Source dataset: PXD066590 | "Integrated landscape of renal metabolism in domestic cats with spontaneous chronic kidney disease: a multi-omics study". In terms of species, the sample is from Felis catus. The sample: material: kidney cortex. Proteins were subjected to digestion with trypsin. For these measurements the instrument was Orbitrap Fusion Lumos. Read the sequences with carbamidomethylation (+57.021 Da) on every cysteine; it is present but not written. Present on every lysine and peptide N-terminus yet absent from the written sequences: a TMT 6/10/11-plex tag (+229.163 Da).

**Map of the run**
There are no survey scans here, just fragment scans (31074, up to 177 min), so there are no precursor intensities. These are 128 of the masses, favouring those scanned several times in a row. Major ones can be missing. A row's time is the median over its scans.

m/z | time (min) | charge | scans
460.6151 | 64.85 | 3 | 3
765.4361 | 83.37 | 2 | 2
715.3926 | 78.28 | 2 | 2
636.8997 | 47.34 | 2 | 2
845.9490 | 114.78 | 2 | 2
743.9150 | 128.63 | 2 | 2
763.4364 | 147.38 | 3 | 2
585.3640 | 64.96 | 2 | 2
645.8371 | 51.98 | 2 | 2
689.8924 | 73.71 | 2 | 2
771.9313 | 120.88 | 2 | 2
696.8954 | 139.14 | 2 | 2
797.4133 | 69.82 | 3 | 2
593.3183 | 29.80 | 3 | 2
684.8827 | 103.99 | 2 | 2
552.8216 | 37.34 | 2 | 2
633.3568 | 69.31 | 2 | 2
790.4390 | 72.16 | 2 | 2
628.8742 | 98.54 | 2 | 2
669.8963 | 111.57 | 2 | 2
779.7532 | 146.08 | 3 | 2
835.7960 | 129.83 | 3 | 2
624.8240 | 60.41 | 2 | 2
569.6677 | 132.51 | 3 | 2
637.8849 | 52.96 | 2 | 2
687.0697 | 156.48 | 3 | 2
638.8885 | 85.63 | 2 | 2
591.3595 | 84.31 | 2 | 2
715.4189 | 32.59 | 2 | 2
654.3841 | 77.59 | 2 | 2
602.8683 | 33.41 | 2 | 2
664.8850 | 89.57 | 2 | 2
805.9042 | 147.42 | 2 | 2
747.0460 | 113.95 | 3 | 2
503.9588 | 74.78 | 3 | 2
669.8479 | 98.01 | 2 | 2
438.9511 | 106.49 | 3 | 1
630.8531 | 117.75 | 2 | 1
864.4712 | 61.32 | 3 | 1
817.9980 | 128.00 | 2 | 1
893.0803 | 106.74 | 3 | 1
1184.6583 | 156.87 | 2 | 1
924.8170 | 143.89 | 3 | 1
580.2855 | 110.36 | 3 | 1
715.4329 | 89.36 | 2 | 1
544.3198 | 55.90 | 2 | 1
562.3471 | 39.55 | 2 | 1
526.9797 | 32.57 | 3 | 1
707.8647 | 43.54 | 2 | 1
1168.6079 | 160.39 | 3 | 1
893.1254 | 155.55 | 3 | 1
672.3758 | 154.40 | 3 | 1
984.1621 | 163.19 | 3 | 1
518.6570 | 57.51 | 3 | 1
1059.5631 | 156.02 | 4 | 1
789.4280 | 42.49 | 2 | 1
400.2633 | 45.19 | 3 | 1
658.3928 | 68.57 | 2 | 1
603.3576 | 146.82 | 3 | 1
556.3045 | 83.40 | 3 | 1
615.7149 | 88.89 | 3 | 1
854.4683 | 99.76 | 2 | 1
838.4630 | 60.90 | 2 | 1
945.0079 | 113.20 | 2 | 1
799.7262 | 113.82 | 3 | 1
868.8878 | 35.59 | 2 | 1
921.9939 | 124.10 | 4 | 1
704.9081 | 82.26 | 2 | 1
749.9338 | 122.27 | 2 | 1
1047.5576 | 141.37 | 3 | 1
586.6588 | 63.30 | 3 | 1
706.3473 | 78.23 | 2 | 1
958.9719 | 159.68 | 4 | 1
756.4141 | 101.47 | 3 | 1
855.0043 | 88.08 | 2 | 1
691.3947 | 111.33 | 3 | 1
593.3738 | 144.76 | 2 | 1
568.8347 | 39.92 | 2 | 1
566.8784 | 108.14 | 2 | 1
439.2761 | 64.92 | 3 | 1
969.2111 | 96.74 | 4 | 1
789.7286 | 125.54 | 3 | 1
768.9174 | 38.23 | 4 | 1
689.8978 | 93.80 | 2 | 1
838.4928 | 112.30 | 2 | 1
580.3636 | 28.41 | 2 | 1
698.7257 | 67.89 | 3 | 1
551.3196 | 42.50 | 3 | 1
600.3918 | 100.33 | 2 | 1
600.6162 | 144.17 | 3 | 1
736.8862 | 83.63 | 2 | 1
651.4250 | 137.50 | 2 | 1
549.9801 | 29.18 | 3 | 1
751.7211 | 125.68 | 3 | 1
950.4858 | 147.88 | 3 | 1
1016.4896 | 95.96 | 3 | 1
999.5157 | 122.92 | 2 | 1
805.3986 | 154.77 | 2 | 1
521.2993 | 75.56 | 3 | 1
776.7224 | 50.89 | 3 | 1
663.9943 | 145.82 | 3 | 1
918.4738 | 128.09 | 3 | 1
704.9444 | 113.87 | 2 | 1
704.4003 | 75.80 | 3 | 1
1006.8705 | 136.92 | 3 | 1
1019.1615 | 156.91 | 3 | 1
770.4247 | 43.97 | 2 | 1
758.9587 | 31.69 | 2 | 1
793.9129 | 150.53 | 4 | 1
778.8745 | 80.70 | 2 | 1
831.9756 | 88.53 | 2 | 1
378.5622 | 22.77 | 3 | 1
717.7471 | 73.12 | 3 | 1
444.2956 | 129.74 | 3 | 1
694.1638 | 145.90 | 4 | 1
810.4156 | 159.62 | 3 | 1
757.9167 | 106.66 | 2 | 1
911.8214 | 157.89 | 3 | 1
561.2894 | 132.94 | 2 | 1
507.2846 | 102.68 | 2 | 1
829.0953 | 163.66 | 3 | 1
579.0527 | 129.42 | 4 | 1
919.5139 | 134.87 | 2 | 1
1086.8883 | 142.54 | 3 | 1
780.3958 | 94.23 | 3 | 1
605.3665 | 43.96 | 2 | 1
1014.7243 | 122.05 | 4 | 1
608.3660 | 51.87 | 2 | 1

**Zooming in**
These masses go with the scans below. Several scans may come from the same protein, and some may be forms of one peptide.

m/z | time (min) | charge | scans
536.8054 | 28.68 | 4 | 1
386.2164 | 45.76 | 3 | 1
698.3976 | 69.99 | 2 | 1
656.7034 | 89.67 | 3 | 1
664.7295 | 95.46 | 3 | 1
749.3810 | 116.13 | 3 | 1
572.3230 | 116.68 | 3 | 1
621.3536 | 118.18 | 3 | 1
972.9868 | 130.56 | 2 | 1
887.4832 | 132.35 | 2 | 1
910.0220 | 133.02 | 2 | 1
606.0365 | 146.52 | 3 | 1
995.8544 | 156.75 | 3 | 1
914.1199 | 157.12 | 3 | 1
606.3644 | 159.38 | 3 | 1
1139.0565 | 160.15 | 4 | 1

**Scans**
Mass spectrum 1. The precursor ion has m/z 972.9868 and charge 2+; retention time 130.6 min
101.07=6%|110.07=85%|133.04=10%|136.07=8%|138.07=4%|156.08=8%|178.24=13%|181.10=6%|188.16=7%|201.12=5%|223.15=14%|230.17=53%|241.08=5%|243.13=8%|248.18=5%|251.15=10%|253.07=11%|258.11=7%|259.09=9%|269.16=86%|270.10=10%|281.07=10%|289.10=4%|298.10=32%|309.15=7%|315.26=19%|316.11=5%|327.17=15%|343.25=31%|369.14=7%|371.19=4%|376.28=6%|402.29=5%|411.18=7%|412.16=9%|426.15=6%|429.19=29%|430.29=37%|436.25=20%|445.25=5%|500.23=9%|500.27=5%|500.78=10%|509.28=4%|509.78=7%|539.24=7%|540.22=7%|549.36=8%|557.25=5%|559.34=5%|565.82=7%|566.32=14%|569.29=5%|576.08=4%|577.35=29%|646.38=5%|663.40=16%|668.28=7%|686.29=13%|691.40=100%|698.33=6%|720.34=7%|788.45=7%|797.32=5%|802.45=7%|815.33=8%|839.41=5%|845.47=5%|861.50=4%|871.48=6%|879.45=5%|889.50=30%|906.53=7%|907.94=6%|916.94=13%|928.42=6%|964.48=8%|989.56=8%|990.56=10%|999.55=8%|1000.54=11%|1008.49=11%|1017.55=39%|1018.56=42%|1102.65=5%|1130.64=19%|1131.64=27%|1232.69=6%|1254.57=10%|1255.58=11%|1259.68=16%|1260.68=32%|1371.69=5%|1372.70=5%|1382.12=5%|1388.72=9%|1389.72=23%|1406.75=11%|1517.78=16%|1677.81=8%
Putative peptide: LSFNPTQLEEQCHI, 99%
Protein: Beta-lactoglobulin (LGB, P02754, Bos taurus), a common contaminant
Marked peaks: 101.07 -> immonium Q, 110.07 -> immonium H, 133.04 -> immonium C(cam), 230.17 -> tag ion, 241.08 -> EE-H2O internal, 243.13 -> LE internal, 251.15 -> y2-H2O+, 258.11 -> EQ internal, 259.09 -> EE internal, 269.16 -> y2+, 270.10 -> CH-CO internal, 289.10 -> QC internal, 298.10 -> CH internal, 309.15 -> PTQ-H2O internal, 315.26 -> a1+, 327.17 -> PTQ internal, 343.25 -> b1+, 371.19 -> QLE internal, 402.29 -> a2+, 411.18 -> y3-H2O+, 426.15 -> QCH internal, 429.19 -> y3+, 430.29 -> b2+, 500.23 -> QLEE internal, 539.24 -> y4-H2O+, 540.22 -> y4-NH3+, 549.36 -> a3+, 557.25 -> y4+, 559.34 -> b3-H2O+, 569.29 -> PTQLE internal, 577.35 -> b3+, 663.40 -> a4+, 668.28 -> y5-H2O+, 686.29 -> y5+, 691.40 -> b4+, 698.33 -> PTQLEE internal, 788.45 -> b5+, 797.32 -> y6-H2O+, 815.33 -> y6+, 861.50 -> a6+, 871.48 -> b6-H2O+, 889.50 -> b6+, 928.42 -> y7+, 964.48 -> p-NH3++, 989.56 -> a7+, 999.55 -> b7-H2O+, 1017.55 -> b7+, 1018.56 -> b7+ iso1, 1102.65 -> a8+, 1130.64 -> b8+, 1254.57 -> y10+, 1255.58 -> y10+ iso1, 1259.68 -> b9+, 1371.69 -> b10-NH3+, 1388.72 -> b10+

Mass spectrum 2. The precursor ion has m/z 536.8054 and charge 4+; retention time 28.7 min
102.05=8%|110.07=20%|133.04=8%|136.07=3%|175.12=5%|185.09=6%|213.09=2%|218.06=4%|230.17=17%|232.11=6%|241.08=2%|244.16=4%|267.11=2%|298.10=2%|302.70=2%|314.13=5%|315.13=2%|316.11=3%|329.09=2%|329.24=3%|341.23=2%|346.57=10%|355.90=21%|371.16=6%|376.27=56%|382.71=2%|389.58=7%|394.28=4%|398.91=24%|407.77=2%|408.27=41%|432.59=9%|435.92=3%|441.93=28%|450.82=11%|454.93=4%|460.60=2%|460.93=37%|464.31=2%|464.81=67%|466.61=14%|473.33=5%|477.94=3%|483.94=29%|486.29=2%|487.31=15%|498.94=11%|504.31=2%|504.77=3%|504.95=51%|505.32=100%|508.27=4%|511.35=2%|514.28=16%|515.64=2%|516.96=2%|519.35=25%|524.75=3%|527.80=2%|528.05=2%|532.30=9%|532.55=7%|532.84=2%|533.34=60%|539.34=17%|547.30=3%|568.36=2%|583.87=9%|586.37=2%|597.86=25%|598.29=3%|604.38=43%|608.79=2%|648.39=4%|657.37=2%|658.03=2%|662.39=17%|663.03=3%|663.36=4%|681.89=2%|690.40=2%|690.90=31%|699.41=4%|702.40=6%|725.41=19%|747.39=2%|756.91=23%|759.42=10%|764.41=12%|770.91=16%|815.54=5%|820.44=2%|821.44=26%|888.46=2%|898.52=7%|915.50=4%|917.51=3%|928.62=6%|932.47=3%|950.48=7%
Putative peptide: VKEIHEEGCVEK, 99%
Protein: CD63 antigen (CD63, Q76B49)
Marked peaks: 102.05 -> immonium E, 110.07 -> immonium H, 133.04 -> immonium C(cam), 218.06 -> GC internal, 230.17 -> tag ion, 244.16 -> y2-H2O++, 267.11 -> HE internal, 298.10 -> EEG-H2O internal, 302.70 -> y3++, 316.11 -> EEG internal, 329.24 -> b1+, 355.90 -> b5+++, 376.27 -> y1+, 382.71 -> y4++, 398.91 -> b6+++, 408.27 -> b3++, 441.93 -> b7+++, 460.93 -> b8+++, 464.81 -> b4++, 487.31 -> y2-H2O+, 505.32 -> y2+, 514.28 -> b9+++, 532.30 -> p-H2O++++, 532.55 -> p-NH3++++, 533.34 -> b5++, 547.30 -> b10+++, 586.37 -> y3-H2O+, 597.86 -> b6++, 604.38 -> y3+, 608.79 -> y8++, 662.39 -> b7++, 681.89 -> b8-H2O++, 690.90 -> b8++, 747.39 -> y4-NH3+, 764.41 -> y4+, 770.91 -> b9++, 815.54 -> b3+, 820.44 -> b10++, 821.44 -> y5+, 928.62 -> b4+, 932.47 -> y6-H2O+, 950.48 -> y6+

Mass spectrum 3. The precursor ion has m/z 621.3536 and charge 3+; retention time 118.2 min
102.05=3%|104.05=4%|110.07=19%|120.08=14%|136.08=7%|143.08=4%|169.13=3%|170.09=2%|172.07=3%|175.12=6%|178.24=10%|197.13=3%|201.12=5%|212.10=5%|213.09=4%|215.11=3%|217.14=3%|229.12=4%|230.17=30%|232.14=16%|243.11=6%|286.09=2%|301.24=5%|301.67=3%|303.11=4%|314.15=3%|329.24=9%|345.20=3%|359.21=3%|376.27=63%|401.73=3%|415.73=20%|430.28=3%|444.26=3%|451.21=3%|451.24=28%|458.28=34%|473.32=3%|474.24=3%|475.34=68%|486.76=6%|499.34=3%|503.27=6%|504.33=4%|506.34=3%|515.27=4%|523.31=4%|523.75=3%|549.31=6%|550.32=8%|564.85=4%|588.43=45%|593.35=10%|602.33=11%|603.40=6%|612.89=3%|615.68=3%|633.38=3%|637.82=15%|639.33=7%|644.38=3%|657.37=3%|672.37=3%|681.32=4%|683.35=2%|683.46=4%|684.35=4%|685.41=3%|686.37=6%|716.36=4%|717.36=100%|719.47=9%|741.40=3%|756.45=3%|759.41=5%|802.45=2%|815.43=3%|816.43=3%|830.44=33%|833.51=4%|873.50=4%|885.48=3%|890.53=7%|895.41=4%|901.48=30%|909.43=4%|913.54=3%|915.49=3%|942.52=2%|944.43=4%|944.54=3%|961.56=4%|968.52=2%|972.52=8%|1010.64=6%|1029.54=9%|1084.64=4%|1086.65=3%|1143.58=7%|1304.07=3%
Putative peptide: ESGVDIAAGNMLVK, 99%
Protein: Trifunctional purine biosynthetic protein adenosine-3 (GART, A0ABI7YY15)
Marked peaks: 102.05 -> immonium E, 104.05 -> immonium M, 143.08 -> AA internal, 172.07 -> GN internal, 201.12 -> DI-CO internal, 229.12 -> DI internal, 230.17 -> tag ion, 243.11 -> AGN internal, 303.11 -> GNM internal, 314.15 -> AAGN internal, 359.21 -> b1+, 376.27 -> y1+, 475.34 -> y2+, 503.27 -> b3+, 588.43 -> y3+, 602.33 -> b4+, 615.68 -> p-NH3+++, 717.36 -> b5+, 719.47 -> y4+, 802.45 -> a6+, 830.44 -> b6+, 833.51 -> y5+, 873.50 -> y6-NH3+, 890.53 -> y6+, 901.48 -> b7+, 944.54 -> y7-NH3+, 972.52 -> b8+, 1029.54 -> b9+, 1143.58 -> b10+

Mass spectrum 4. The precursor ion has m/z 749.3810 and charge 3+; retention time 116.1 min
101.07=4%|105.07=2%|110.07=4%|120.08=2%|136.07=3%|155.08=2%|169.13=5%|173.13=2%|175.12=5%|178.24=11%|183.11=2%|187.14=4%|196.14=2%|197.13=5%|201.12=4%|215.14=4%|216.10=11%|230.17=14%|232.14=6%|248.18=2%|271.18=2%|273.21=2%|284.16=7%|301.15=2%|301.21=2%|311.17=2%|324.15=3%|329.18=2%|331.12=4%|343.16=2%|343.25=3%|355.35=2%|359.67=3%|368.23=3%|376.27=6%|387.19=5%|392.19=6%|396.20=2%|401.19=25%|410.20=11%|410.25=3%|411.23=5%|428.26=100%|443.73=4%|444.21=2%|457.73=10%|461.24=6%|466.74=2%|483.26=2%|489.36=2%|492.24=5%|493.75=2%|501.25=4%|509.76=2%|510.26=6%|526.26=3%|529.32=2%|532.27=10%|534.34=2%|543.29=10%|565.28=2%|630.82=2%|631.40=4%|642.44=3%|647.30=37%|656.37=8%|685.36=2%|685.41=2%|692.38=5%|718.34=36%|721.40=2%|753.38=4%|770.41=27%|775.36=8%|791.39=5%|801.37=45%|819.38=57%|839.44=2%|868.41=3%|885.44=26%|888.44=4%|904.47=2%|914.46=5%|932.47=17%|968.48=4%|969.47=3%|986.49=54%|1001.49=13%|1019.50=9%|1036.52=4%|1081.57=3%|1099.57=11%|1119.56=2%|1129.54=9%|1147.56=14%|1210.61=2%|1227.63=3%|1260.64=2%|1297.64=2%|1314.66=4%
Putative peptide: unidentified

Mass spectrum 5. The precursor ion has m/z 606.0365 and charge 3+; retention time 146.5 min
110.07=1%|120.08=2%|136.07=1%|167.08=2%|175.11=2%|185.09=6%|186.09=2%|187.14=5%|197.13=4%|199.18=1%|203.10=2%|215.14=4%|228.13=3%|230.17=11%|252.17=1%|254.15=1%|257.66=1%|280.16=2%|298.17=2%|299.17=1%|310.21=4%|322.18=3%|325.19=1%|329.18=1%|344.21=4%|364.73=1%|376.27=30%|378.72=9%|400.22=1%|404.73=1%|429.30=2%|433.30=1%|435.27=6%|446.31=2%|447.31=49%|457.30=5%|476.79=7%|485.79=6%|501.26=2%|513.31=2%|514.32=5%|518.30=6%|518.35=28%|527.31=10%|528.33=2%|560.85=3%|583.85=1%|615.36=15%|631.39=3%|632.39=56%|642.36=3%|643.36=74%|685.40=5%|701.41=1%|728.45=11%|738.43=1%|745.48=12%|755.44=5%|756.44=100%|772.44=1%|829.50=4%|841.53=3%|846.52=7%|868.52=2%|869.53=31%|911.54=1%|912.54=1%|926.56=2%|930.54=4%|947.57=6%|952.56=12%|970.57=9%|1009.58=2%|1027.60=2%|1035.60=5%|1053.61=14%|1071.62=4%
Putative peptide: NLGELITTLNAAK, 99%
Protein: Triosephosphate isomerase (USP5, A0ABI7XRR2)
Marked peaks: 175.11 -> TT-CO internal, 185.09 -> TT-H2O internal, 186.09 -> NA internal, 187.14 -> IT-CO internal, 197.13 -> IT-H2O internal, 203.10 -> TT internal, 215.14 -> IT internal, 228.13 -> LN internal, 230.17 -> tag ion, 299.17 -> LNA internal, 329.18 -> TLN internal, 344.21 -> b1+, 364.73 -> y5-NH3++, 376.27 -> y1+, 400.22 -> TLNA internal, 429.30 -> a2+, 447.31 -> y2+, 457.30 -> b2+, 514.32 -> b3+, 518.35 -> y3+, 615.36 -> y4-NH3+, 632.39 -> y4+, 643.36 -> b4+, 728.45 -> y5-NH3+, 738.43 -> b5-H2O+, 745.48 -> y5+, 756.44 -> b5+, 829.50 -> y6-NH3+, 841.53 -> a6+, 846.52 -> y6+, 869.53 -> b6+, 930.54 -> y7-NH3+, 947.57 -> y7+, 952.56 -> b7-H2O+, 970.57 -> b7+, 1053.61 -> b8-H2O+, 1071.62 -> b8+

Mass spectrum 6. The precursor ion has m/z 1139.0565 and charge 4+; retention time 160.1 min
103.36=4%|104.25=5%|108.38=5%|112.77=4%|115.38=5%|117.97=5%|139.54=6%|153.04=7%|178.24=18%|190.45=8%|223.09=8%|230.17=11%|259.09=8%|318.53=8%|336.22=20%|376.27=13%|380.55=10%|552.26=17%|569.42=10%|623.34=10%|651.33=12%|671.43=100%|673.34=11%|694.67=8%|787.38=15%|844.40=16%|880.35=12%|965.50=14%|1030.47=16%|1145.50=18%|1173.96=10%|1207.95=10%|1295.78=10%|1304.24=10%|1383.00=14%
Putative peptide: GQEEGGGWDVEEDLELPPELDVPPGAAGGADDGFFVPPTK via the M+1 peak, 60%; or something else, 40%
Protein: Coatomer subunit alpha (COPA, A0ABI7WVH3), if the peptide is right
Marked peaks: 230.17 -> tag ion, 259.09 -> EE internal, 336.22 -> y4++, 376.27 -> y1+, 552.26 -> PPELD internal, 651.33 -> PPELDV internal, 671.43 -> y4+, 673.34 -> b4+, 787.38 -> b6+, 844.40 -> b7+, 965.50 -> y18++, 1030.47 -> b8+, 1145.50 -> b9+

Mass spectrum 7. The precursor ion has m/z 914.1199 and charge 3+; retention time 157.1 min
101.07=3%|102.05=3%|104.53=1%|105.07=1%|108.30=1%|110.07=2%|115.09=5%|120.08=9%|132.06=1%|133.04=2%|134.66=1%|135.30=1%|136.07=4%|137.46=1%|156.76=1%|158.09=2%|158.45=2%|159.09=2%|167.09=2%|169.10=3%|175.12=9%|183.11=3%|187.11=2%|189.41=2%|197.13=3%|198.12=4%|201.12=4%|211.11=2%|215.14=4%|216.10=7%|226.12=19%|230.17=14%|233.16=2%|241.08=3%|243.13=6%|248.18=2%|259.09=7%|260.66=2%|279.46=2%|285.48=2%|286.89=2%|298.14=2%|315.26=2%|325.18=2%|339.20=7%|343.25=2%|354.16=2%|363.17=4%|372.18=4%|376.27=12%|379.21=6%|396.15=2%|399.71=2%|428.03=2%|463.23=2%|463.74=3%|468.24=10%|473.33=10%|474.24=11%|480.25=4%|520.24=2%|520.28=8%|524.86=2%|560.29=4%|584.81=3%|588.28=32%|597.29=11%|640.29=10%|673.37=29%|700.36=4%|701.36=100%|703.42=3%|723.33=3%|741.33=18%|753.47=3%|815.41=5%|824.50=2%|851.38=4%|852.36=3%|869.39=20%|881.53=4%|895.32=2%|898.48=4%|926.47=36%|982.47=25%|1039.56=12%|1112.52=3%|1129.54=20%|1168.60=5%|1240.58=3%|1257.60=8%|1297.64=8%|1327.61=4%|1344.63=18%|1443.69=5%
Putative peptide: EDNIPQLEEVSQFLQTCTGFR, 99%
Protein: phenylalanine 4-monooxygenase (PAH, A0ABI7Y1B0)
Marked peaks: 101.07 -> immonium Q, 102.05 -> immonium E, 120.08 -> immonium F, 133.04 -> immonium C(cam), 158.09 -> y1-NH3+, 169.10 -> VS-H2O internal, 175.12 -> y1+, 187.11 -> VS internal, 198.12 -> PQ-CO internal, 215.14 -> LE-CO internal, 216.10 -> SQ internal, 226.12 -> PQ internal, 230.17 -> tag ion, 241.08 -> EE-H2O internal, 243.13 -> LE internal, 259.09 -> EE internal, 325.18 -> NIP internal, 339.20 -> IPQ internal, 354.16 -> LEE-H2O internal, 363.17 -> SQF internal, 372.18 -> LEE internal, 379.21 -> y3+, 463.23 -> y4-NH3+, 468.24 -> PQLE internal, 474.24 -> b2+, 480.25 -> y4+, 560.29 -> a3+, 588.28 -> b3+, 597.29 -> PQLEE internal, 640.29 -> y5+, 673.37 -> a4+, 701.36 -> b4+, 723.33 -> y6-H2O+, 741.33 -> y6+, 851.38 -> y7-H2O+, 852.36 -> y7-NH3+, 869.39 -> y7+, 898.48 -> a6+, 926.47 -> b6+, 982.47 -> y8+, 1039.56 -> b7+, 1112.52 -> y9-NH3+, 1129.54 -> y9+, 1168.60 -> b8+, 1240.58 -> y10-NH3+, 1257.60 -> y10+, 1297.64 -> b9+, 1327.61 -> y11-NH3+, 1344.63 -> y11+, 1443.69 -> y12+

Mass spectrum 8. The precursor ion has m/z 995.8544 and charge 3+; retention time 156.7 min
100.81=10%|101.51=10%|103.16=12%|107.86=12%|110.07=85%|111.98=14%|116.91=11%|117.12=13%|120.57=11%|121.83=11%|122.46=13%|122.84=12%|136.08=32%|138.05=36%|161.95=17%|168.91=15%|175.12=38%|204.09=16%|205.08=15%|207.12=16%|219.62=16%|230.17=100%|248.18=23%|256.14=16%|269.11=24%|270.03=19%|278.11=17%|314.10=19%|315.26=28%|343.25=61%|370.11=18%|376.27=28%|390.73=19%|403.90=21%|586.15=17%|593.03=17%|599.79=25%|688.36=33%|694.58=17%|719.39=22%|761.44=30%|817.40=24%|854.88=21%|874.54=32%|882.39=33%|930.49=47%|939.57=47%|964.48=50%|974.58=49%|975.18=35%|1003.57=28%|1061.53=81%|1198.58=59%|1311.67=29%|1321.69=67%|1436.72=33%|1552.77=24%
Putative peptide: ITGM(+15.99)LLEIDNSELLHMLESPESLR, 90%
Protein: Polyadenylate-binding protein (PABPC1, A0ABI7ZEA1)
Marked peaks: 110.07 -> immonium H, 175.12 -> y1+, 230.17 -> tag ion, 315.26 -> a1+, 343.25 -> b1+, 599.79 -> y10++, 688.36 -> y6+, 761.44 -> b5+, 817.40 -> y7+, 930.49 -> y8+, 939.57 -> b7-CH4SO+, 1003.57 -> b7+, 1061.53 -> y9+, 1198.58 -> y10+, 1311.67 -> y11+

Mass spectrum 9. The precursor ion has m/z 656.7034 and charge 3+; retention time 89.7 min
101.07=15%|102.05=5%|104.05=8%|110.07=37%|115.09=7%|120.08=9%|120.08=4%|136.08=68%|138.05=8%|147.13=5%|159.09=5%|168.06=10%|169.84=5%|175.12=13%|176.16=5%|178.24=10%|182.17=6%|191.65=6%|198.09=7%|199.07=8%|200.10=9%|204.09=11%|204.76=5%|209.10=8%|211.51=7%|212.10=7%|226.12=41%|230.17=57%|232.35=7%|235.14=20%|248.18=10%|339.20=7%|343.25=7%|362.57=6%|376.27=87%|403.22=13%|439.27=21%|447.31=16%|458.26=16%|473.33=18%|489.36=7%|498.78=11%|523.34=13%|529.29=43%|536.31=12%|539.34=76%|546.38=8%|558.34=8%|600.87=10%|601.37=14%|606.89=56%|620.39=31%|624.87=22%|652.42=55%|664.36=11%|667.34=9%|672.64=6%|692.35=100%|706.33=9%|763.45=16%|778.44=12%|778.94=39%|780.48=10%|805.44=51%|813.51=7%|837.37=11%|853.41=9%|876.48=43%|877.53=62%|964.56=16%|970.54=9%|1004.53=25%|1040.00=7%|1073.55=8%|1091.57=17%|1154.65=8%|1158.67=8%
Putative peptide: NNAYLAQSPQLYK, 99%
Protein: Aspartate--tRNA ligase, cytoplasmic (DARS1, A0ABI7YHC1)
Marked peaks: 101.07 -> immonium Q, 136.08 -> immonium Y, 200.10 -> AQ internal, 226.12 -> PQ internal, 230.17 -> tag ion, 339.20 -> PQL internal, 376.27 -> y1+, 439.27 -> y5++, 458.26 -> b2+, 529.29 -> b3+, 539.34 -> y2+, 652.42 -> y3+, 664.36 -> a4+, 692.35 -> b4+, 763.45 -> y4-NH3+, 780.48 -> y4+, 805.44 -> b5+, 876.48 -> b6+, 877.53 -> y5+, 964.56 -> y6+, 1004.53 -> b7+, 1073.55 -> b8-H2O+, 1091.57 -> b8+

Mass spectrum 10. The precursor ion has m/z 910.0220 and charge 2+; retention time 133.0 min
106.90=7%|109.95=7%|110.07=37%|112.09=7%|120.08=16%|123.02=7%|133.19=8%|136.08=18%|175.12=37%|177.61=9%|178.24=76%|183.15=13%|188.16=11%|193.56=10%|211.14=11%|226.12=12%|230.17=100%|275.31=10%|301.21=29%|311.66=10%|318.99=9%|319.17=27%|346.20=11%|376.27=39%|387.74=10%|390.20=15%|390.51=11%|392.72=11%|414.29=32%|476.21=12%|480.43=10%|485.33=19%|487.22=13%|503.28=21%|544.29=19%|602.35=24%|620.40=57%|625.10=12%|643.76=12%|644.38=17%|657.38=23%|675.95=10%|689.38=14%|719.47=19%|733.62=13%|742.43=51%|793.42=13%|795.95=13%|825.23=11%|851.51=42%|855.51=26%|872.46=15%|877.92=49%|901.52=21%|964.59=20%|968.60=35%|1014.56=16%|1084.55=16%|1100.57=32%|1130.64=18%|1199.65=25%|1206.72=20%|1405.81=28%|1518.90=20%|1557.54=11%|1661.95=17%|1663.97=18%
Putative peptide: ENALSQLDVPFK, 99%
Protein: Vacuolar protein sorting 13 homolog A (VPS13A, A0ABI7YWS2)
Marked peaks: 120.08 -> immonium F, 230.17 -> tag ion, 376.27 -> y1+, 544.29 -> b3+, 620.40 -> y3+, 657.38 -> b4+, 719.47 -> y4+, 872.46 -> b6+, 1100.57 -> b8+, 1199.65 -> b9+

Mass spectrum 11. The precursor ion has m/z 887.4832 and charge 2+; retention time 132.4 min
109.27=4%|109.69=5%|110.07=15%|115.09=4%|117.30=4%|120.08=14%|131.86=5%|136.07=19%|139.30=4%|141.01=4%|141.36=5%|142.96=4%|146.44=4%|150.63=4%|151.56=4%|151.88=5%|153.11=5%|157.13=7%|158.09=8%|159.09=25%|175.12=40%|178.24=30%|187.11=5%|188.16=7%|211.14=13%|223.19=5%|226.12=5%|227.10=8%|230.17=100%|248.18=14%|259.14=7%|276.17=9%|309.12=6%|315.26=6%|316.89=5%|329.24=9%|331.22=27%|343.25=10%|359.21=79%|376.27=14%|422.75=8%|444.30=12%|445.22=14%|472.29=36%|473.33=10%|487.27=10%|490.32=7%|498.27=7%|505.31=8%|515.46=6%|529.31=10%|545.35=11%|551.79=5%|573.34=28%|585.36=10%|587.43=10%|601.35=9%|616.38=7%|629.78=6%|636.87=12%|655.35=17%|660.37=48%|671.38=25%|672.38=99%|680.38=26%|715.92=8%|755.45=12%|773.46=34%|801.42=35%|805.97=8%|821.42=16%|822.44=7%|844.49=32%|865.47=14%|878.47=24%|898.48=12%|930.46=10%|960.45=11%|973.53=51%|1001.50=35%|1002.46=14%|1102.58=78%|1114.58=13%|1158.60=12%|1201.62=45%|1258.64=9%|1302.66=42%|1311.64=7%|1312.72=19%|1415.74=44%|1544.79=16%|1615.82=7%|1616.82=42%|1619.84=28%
Putative peptide: ELTSIAEEPLWTR, 99%
Protein: Solute carrier family 5 member 9 (SLC5A9, A0ABI7YG00)
Marked peaks: 158.09 -> y1-NH3+, 159.09 -> immonium W, 175.12 -> y1+, 211.14 -> PL internal, 227.10 -> EP internal, 230.17 -> tag ion, 259.14 -> y2-NH3+, 276.17 -> y2+, 331.22 -> a1+, 359.21 -> b1+, 444.30 -> a2+, 445.22 -> y3-NH3+, 472.29 -> b2+, 498.27 -> PLWT internal, 545.35 -> a3+, 573.34 -> b3+, 655.35 -> y5-NH3+, 660.37 -> b4+, 672.38 -> y5+, 755.45 -> b5-H2O+, 773.46 -> b5+, 801.42 -> y6+, 844.49 -> b6+, 878.47 -> p-H2O++, 930.46 -> y7+, 973.53 -> b7+, 1001.50 -> y8+, 1102.58 -> b8+, 1114.58 -> y9+, 1201.62 -> y10+, 1302.66 -> y11+, 1312.72 -> b10+, 1415.74 -> y12+

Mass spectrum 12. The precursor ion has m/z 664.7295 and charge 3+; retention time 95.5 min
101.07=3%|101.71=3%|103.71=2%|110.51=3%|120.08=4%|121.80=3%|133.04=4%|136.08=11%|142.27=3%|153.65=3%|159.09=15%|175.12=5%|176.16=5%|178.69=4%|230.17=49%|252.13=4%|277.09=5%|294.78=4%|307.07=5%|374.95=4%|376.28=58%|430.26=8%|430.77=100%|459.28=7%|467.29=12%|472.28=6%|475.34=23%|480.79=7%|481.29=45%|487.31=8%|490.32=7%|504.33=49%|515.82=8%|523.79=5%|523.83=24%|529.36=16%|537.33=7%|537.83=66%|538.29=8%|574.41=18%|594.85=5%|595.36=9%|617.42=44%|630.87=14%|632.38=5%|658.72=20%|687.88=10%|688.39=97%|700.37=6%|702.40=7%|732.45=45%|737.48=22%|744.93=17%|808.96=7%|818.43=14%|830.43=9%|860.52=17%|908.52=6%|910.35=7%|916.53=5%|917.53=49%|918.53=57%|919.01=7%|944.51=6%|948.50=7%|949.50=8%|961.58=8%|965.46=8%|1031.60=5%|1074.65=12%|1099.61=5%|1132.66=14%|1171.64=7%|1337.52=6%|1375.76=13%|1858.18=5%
Putative peptide: KSADTLWDIQK, 99%
Protein: L-lactate dehydrogenase (LDHB, A0ABI7YQD8)
Marked peaks: 101.07 -> immonium Q, 159.09 -> immonium W, 230.17 -> tag ion, 376.28 -> y1+, 430.77 -> b4++, 472.28 -> b5-H2O++, 481.29 -> b5++, 487.31 -> y2-NH3+, 504.33 -> y2+, 537.83 -> b6++, 617.42 -> y3+, 630.87 -> b7++, 658.72 -> p-H2O+++, 688.39 -> b8++, 732.45 -> y4+, 744.93 -> b9++, 808.96 -> b10++, 860.52 -> b4+, 918.53 -> y5+, 961.58 -> b5+, 1031.60 -> y6+, 1074.65 -> b6+, 1132.66 -> y7+, 1375.76 -> b8+

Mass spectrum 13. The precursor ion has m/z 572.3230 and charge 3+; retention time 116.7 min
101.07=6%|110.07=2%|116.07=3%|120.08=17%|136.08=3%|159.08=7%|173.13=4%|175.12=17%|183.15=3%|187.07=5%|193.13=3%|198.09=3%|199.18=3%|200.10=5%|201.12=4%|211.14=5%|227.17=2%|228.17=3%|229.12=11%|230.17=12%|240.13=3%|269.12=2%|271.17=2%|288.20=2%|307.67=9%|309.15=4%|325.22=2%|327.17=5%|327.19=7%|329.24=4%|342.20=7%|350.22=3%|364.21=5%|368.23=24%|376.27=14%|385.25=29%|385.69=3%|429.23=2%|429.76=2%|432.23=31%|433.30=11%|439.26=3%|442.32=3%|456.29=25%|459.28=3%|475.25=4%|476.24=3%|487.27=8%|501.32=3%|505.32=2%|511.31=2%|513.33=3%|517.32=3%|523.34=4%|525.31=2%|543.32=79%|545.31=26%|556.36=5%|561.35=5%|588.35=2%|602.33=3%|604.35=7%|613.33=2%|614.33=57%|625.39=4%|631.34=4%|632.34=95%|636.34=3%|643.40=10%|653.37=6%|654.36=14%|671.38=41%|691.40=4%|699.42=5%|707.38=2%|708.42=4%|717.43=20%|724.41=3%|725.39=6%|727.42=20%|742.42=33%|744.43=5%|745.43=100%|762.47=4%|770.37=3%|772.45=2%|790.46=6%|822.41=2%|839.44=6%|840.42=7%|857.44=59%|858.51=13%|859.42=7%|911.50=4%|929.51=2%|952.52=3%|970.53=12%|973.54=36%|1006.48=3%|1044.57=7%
Putative peptide: SDISLLDAQSAPLR, 99%
Protein: Beta-lactoglobulin (LGB, P02754, Bos taurus), a common contaminant
Marked peaks: 101.07 -> immonium Q, 159.08 -> SA internal, 173.13 -> IS-CO internal, 175.12 -> y1+, 183.15 -> PL-CO internal, 187.07 -> DA internal, 193.13 -> y3++, 199.18 -> LL-CO internal, 200.10 -> AQ internal, 201.12 -> IS internal, 211.14 -> PL internal, 227.17 -> LL internal, 229.12 -> DI internal, 230.17 -> tag ion, 271.17 -> y2-NH3+, 288.20 -> y2+, 327.19 -> y6-H2O++, 342.20 -> LLD internal, 368.23 -> y3-NH3+, 385.25 -> y3+, 429.23 -> DISL internal, 432.23 -> b2+, 439.26 -> y4-NH3+, 456.29 -> y4+, 517.32 -> a3+, 525.31 -> y5-H2O+, 543.32 -> y5+, 545.31 -> b3+, 604.35 -> a4+, 614.33 -> b4-H2O+, 632.34 -> b4+, 653.37 -> y6-H2O+, 654.36 -> y6-NH3+, 671.38 -> y6+, 717.43 -> a5+, 724.41 -> y7-H2O+, 725.39 -> y7-NH3+, 727.42 -> b5-H2O+, 742.42 -> y7+, 745.43 -> b5+, 839.44 -> y8-H2O+, 840.42 -> y8-NH3+, 857.44 -> y8+, 858.51 -> b6+, 952.52 -> y9-H2O+, 970.53 -> y9+, 973.54 -> b7+, 1044.57 -> b8+

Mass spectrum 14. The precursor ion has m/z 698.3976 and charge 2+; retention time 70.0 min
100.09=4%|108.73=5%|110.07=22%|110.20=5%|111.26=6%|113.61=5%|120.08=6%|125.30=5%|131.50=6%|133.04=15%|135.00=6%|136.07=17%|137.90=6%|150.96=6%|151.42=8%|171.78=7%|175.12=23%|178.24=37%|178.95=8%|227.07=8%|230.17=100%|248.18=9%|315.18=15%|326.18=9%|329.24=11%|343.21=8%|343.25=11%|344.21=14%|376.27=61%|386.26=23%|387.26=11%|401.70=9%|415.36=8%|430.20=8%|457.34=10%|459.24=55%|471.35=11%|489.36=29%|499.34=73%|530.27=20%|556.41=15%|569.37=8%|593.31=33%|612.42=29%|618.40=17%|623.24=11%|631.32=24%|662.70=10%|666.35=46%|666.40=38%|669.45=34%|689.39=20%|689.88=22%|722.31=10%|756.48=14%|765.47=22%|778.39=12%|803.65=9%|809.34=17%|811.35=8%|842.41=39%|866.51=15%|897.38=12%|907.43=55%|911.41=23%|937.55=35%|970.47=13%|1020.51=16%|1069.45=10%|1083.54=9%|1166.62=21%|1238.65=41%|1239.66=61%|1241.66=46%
Putative peptide: NDATFEIK, 99%
Protein: Pyruvate dehydrogenase E1 component subunit alpha (PDHA1, A0ABI7VXP2)
Marked peaks: 120.08 -> immonium F, 230.17 -> tag ion, 344.21 -> b1+, 376.27 -> y1+, 459.24 -> b2+, 471.35 -> y2-H2O+, 489.36 -> y2+, 530.27 -> b3+, 618.40 -> y3+, 631.32 -> b4+, 689.39 -> p-H2O++, 689.88 -> p-NH3++, 765.47 -> y4+, 778.39 -> b5+, 866.51 -> y5+, 907.43 -> b6+, 937.55 -> y6+, 1020.51 -> b7+

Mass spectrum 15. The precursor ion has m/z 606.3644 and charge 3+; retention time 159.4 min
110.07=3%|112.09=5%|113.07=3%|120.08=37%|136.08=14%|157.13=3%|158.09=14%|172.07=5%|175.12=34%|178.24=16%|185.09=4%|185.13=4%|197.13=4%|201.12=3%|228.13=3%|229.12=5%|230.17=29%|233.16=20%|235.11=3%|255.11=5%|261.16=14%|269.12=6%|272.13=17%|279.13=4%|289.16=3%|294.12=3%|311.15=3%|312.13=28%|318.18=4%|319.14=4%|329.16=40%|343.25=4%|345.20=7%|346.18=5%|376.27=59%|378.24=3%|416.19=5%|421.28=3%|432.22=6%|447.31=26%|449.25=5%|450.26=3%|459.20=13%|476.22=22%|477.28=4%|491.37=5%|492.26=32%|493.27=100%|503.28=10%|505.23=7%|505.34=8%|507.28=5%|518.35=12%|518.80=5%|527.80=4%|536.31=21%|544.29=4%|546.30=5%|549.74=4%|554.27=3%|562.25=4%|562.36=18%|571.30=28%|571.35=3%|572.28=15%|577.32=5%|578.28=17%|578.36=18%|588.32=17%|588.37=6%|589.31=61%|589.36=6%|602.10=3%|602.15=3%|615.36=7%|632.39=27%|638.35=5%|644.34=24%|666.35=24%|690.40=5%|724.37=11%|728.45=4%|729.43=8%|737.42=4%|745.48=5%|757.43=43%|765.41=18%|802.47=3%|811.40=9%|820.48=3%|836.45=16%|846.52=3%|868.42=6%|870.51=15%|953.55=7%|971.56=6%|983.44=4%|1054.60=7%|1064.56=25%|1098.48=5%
Relative to scan 5, this peptide measures about 0.98 Da heavier. Shared peaks include that scan's y1+, y2+, y3+, y4+, y5+ and y6+. Moved by the same mass: scan 5's b1+ to 345.20, b4+ to 644.34, b5+ to 757.43, b6+ to 870.51, b7+ to 971.56.
Putative peptide: N(+0.98)LGELITTLNAAK, 99%
Protein: Triosephosphate isomerase (USP5, A0ABI7XRR2)
Marked peaks: 230.17 -> tag ion, 345.20 -> b1+, 376.27 -> y1+, 447.31 -> y2+, 518.35 -> y3+, 615.36 -> y4-NH3+, 632.39 -> y4+, 644.34 -> b4+, 728.45 -> y5-NH3+, 729.43 -> a5+, 745.48 -> y5+, 757.43 -> b5+, 846.52 -> y6+, 870.51 -> b6+, 953.55 -> b7-H2O+, 971.56 -> b7+, 1054.60 -> b8-H2O+

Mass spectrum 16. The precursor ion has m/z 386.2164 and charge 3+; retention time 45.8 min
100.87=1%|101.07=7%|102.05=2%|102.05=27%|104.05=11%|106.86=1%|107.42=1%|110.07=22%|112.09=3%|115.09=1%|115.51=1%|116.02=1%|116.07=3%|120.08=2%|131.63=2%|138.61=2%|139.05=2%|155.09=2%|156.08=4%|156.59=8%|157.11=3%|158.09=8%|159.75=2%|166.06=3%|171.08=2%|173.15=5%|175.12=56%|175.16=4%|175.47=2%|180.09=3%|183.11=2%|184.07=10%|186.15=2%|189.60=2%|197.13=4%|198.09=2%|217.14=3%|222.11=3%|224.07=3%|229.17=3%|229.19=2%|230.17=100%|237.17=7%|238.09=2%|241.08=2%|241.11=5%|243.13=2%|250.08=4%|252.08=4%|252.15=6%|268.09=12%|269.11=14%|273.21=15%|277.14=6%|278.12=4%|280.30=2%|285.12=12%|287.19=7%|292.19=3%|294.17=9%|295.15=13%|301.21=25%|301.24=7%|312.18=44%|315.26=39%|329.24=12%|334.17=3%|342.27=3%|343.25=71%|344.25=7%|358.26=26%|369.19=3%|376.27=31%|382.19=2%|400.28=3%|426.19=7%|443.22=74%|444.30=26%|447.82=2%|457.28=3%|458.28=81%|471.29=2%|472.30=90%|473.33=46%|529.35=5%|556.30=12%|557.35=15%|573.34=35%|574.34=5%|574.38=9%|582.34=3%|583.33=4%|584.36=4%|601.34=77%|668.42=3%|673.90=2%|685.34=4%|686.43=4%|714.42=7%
Putative peptide: LEEIMHR, 99%
Protein: Vacuolar protein sorting 13 homolog A (VPS13A, A0ABI7YWS2)
Marked peaks: 102.05 -> immonium E, 104.05 -> immonium M, 110.07 -> immonium H, 112.09 -> immonium R-NH3, 156.59 -> y2++, 157.11 -> y1-H2O+, 158.09 -> y1-NH3+, 175.12 -> y1+, 222.11 -> y3++, 230.17 -> tag ion, 241.11 -> MH-CO internal, 243.13 -> EI internal, 269.11 -> MH internal, 294.17 -> y2-H2O+, 295.15 -> y2-NH3+, 312.18 -> y2+, 315.26 -> a1+, 334.17 -> y5-H2O++, 343.25 -> b1+, 382.19 -> IMH internal, 426.19 -> y3-NH3+, 443.22 -> y3+, 444.30 -> a2+, 472.30 -> b2+, 556.30 -> y4+, 573.34 -> a3+, 583.33 -> b3-H2O+, 601.34 -> b3+, 685.34 -> y5+, 686.43 -> a4+, 714.42 -> b4+

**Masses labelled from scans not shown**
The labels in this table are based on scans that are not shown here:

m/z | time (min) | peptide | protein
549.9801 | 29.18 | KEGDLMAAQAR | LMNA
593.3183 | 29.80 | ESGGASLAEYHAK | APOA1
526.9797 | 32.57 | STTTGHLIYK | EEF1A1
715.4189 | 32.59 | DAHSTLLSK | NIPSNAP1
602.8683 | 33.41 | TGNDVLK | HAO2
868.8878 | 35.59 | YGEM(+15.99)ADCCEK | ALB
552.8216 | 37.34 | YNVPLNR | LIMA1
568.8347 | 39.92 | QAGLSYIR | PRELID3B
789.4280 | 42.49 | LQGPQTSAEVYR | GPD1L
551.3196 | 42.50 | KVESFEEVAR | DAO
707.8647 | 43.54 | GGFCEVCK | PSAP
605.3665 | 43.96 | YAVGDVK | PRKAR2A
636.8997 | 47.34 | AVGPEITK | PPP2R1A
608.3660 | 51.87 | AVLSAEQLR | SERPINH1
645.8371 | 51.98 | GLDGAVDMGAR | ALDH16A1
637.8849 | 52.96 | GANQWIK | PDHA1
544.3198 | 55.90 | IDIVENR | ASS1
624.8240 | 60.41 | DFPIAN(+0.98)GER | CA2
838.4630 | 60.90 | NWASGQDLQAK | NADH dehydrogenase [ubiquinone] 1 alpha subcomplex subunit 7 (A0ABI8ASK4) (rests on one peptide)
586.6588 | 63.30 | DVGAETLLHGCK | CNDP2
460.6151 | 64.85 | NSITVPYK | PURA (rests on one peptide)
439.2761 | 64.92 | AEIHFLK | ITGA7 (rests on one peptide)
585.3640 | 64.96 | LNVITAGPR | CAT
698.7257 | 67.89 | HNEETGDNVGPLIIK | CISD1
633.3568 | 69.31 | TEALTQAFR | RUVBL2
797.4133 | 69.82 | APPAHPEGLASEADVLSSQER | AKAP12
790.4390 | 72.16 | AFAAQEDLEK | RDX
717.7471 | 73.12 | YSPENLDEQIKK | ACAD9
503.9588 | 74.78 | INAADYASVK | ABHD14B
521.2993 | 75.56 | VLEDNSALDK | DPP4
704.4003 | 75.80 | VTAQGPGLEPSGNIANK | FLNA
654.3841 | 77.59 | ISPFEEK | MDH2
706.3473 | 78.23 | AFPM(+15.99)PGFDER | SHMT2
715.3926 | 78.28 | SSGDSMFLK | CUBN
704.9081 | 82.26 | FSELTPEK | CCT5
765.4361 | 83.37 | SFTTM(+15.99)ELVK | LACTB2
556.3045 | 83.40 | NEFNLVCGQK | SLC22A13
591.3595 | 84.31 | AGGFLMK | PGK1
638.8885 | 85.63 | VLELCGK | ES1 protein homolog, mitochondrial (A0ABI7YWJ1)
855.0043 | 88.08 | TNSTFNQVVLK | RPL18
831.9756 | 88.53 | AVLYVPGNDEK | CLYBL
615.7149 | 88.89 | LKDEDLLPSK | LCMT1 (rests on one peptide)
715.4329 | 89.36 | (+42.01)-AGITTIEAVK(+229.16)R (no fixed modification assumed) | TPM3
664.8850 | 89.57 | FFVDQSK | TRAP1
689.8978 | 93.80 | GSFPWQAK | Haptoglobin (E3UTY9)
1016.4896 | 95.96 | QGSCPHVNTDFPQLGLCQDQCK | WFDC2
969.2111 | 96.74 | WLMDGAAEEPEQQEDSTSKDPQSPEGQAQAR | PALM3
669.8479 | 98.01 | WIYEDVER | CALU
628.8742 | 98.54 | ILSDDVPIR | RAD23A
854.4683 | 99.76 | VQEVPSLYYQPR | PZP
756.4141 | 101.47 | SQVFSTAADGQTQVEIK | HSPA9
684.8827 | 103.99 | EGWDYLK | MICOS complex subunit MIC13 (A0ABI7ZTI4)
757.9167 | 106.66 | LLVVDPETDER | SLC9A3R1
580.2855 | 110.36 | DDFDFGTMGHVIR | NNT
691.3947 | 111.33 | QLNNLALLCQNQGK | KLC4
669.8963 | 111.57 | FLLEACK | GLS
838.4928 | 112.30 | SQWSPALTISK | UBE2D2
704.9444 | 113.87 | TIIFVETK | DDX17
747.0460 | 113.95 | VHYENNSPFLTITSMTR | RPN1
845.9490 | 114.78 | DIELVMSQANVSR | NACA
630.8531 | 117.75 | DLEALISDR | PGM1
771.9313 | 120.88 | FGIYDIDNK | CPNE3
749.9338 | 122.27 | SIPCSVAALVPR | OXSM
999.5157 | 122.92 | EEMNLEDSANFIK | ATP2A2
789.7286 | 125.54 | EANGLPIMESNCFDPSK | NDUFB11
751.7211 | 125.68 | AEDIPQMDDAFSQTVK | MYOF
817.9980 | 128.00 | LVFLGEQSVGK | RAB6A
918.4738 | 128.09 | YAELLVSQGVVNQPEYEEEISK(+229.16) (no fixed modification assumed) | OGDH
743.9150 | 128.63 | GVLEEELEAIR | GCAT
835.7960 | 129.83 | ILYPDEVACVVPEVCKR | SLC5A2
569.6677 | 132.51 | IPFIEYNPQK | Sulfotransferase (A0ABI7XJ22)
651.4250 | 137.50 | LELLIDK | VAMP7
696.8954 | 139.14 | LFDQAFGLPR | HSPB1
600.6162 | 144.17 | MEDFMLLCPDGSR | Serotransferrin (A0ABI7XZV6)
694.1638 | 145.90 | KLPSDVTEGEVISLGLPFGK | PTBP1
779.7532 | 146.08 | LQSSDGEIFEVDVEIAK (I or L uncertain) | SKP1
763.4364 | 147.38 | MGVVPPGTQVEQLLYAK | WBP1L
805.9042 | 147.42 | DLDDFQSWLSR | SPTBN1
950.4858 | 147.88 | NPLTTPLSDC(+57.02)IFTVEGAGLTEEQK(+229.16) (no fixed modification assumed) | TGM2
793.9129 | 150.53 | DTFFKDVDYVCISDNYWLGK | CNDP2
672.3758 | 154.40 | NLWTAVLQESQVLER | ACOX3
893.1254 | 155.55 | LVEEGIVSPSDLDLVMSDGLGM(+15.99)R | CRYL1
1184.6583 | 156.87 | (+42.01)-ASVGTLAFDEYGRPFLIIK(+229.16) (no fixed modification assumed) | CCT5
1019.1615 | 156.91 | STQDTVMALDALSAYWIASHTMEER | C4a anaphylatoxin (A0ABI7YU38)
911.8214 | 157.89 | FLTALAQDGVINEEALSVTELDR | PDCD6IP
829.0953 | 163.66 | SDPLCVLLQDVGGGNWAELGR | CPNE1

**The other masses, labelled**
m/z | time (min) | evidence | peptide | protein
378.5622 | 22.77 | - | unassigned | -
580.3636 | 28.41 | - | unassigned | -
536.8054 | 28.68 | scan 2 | VKEIHEEGCVEK | CD63
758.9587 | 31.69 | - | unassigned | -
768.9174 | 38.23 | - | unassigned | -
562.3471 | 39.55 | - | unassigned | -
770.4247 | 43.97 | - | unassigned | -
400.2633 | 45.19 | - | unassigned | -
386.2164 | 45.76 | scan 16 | LEEIMHR | VPS13A
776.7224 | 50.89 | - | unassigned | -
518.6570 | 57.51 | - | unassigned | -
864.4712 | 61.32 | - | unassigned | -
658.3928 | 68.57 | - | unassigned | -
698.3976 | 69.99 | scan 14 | NDATFEIK | PDHA1
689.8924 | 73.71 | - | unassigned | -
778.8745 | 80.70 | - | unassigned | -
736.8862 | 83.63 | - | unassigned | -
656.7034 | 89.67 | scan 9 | NNAYLAQSPQLYK | DARS1
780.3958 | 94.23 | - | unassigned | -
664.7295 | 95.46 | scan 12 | KSADTLWDIQK | LDHB
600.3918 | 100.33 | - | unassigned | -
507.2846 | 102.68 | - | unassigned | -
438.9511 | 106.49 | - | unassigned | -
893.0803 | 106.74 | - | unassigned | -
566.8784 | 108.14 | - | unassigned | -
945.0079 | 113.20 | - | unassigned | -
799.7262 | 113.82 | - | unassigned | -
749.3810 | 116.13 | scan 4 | unassigned | -
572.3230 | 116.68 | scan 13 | SDISLLDAQSAPLR | LGB of Bos taurus, a contaminant
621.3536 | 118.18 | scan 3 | ESGVDIAAGNMLVK | GART
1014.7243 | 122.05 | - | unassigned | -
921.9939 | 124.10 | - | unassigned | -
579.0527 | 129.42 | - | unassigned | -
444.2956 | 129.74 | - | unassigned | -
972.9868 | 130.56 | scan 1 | LSFNPTQLEEQCHI | LGB of Bos taurus, a contaminant
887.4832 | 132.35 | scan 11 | ELTSIAEEPLWTR | SLC5A9
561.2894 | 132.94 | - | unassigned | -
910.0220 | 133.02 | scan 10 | ENALSQLDVPFK | VPS13A
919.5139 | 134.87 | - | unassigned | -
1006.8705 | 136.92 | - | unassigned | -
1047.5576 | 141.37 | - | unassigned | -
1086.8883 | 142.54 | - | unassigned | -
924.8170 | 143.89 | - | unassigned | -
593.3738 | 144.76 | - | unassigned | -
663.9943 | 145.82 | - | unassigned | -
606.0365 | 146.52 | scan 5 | NLGELITTLNAAK | USP5
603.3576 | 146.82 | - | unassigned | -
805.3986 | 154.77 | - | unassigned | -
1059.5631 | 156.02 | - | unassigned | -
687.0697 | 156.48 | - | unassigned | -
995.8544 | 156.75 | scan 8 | ITGM(+15.99)LLEIDNSELLHMLESPESLR | PABPC1
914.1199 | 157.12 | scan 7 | EDNIPQLEEVSQFLQTCTGFR | PAH
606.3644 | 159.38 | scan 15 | N(+0.98)LGELITTLNAAK | USP5
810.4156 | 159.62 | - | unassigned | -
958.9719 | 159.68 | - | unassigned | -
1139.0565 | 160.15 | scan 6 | GQEEGGGWDVEEDLELPPELDVPPGAAGGADDGFFVPPTK via the M+1 peak (uncertain) | COPA, if the peptide is right
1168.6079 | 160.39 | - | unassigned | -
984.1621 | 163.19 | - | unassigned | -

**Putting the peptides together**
- Scans 1 and 13: 2 peptides of Beta-lactoglobulin (LGB, P02754, Bos taurus), a common contaminant. These scans cover residues 43-56 and 165-178 of its 178 residues.
- Scans 10 and 16: 2 peptides of Vacuolar protein sorting 13 homolog A (VPS13A, A0ABI7YWS2). These scans cover residues 45-56 and 697-703 of its 3204 residues.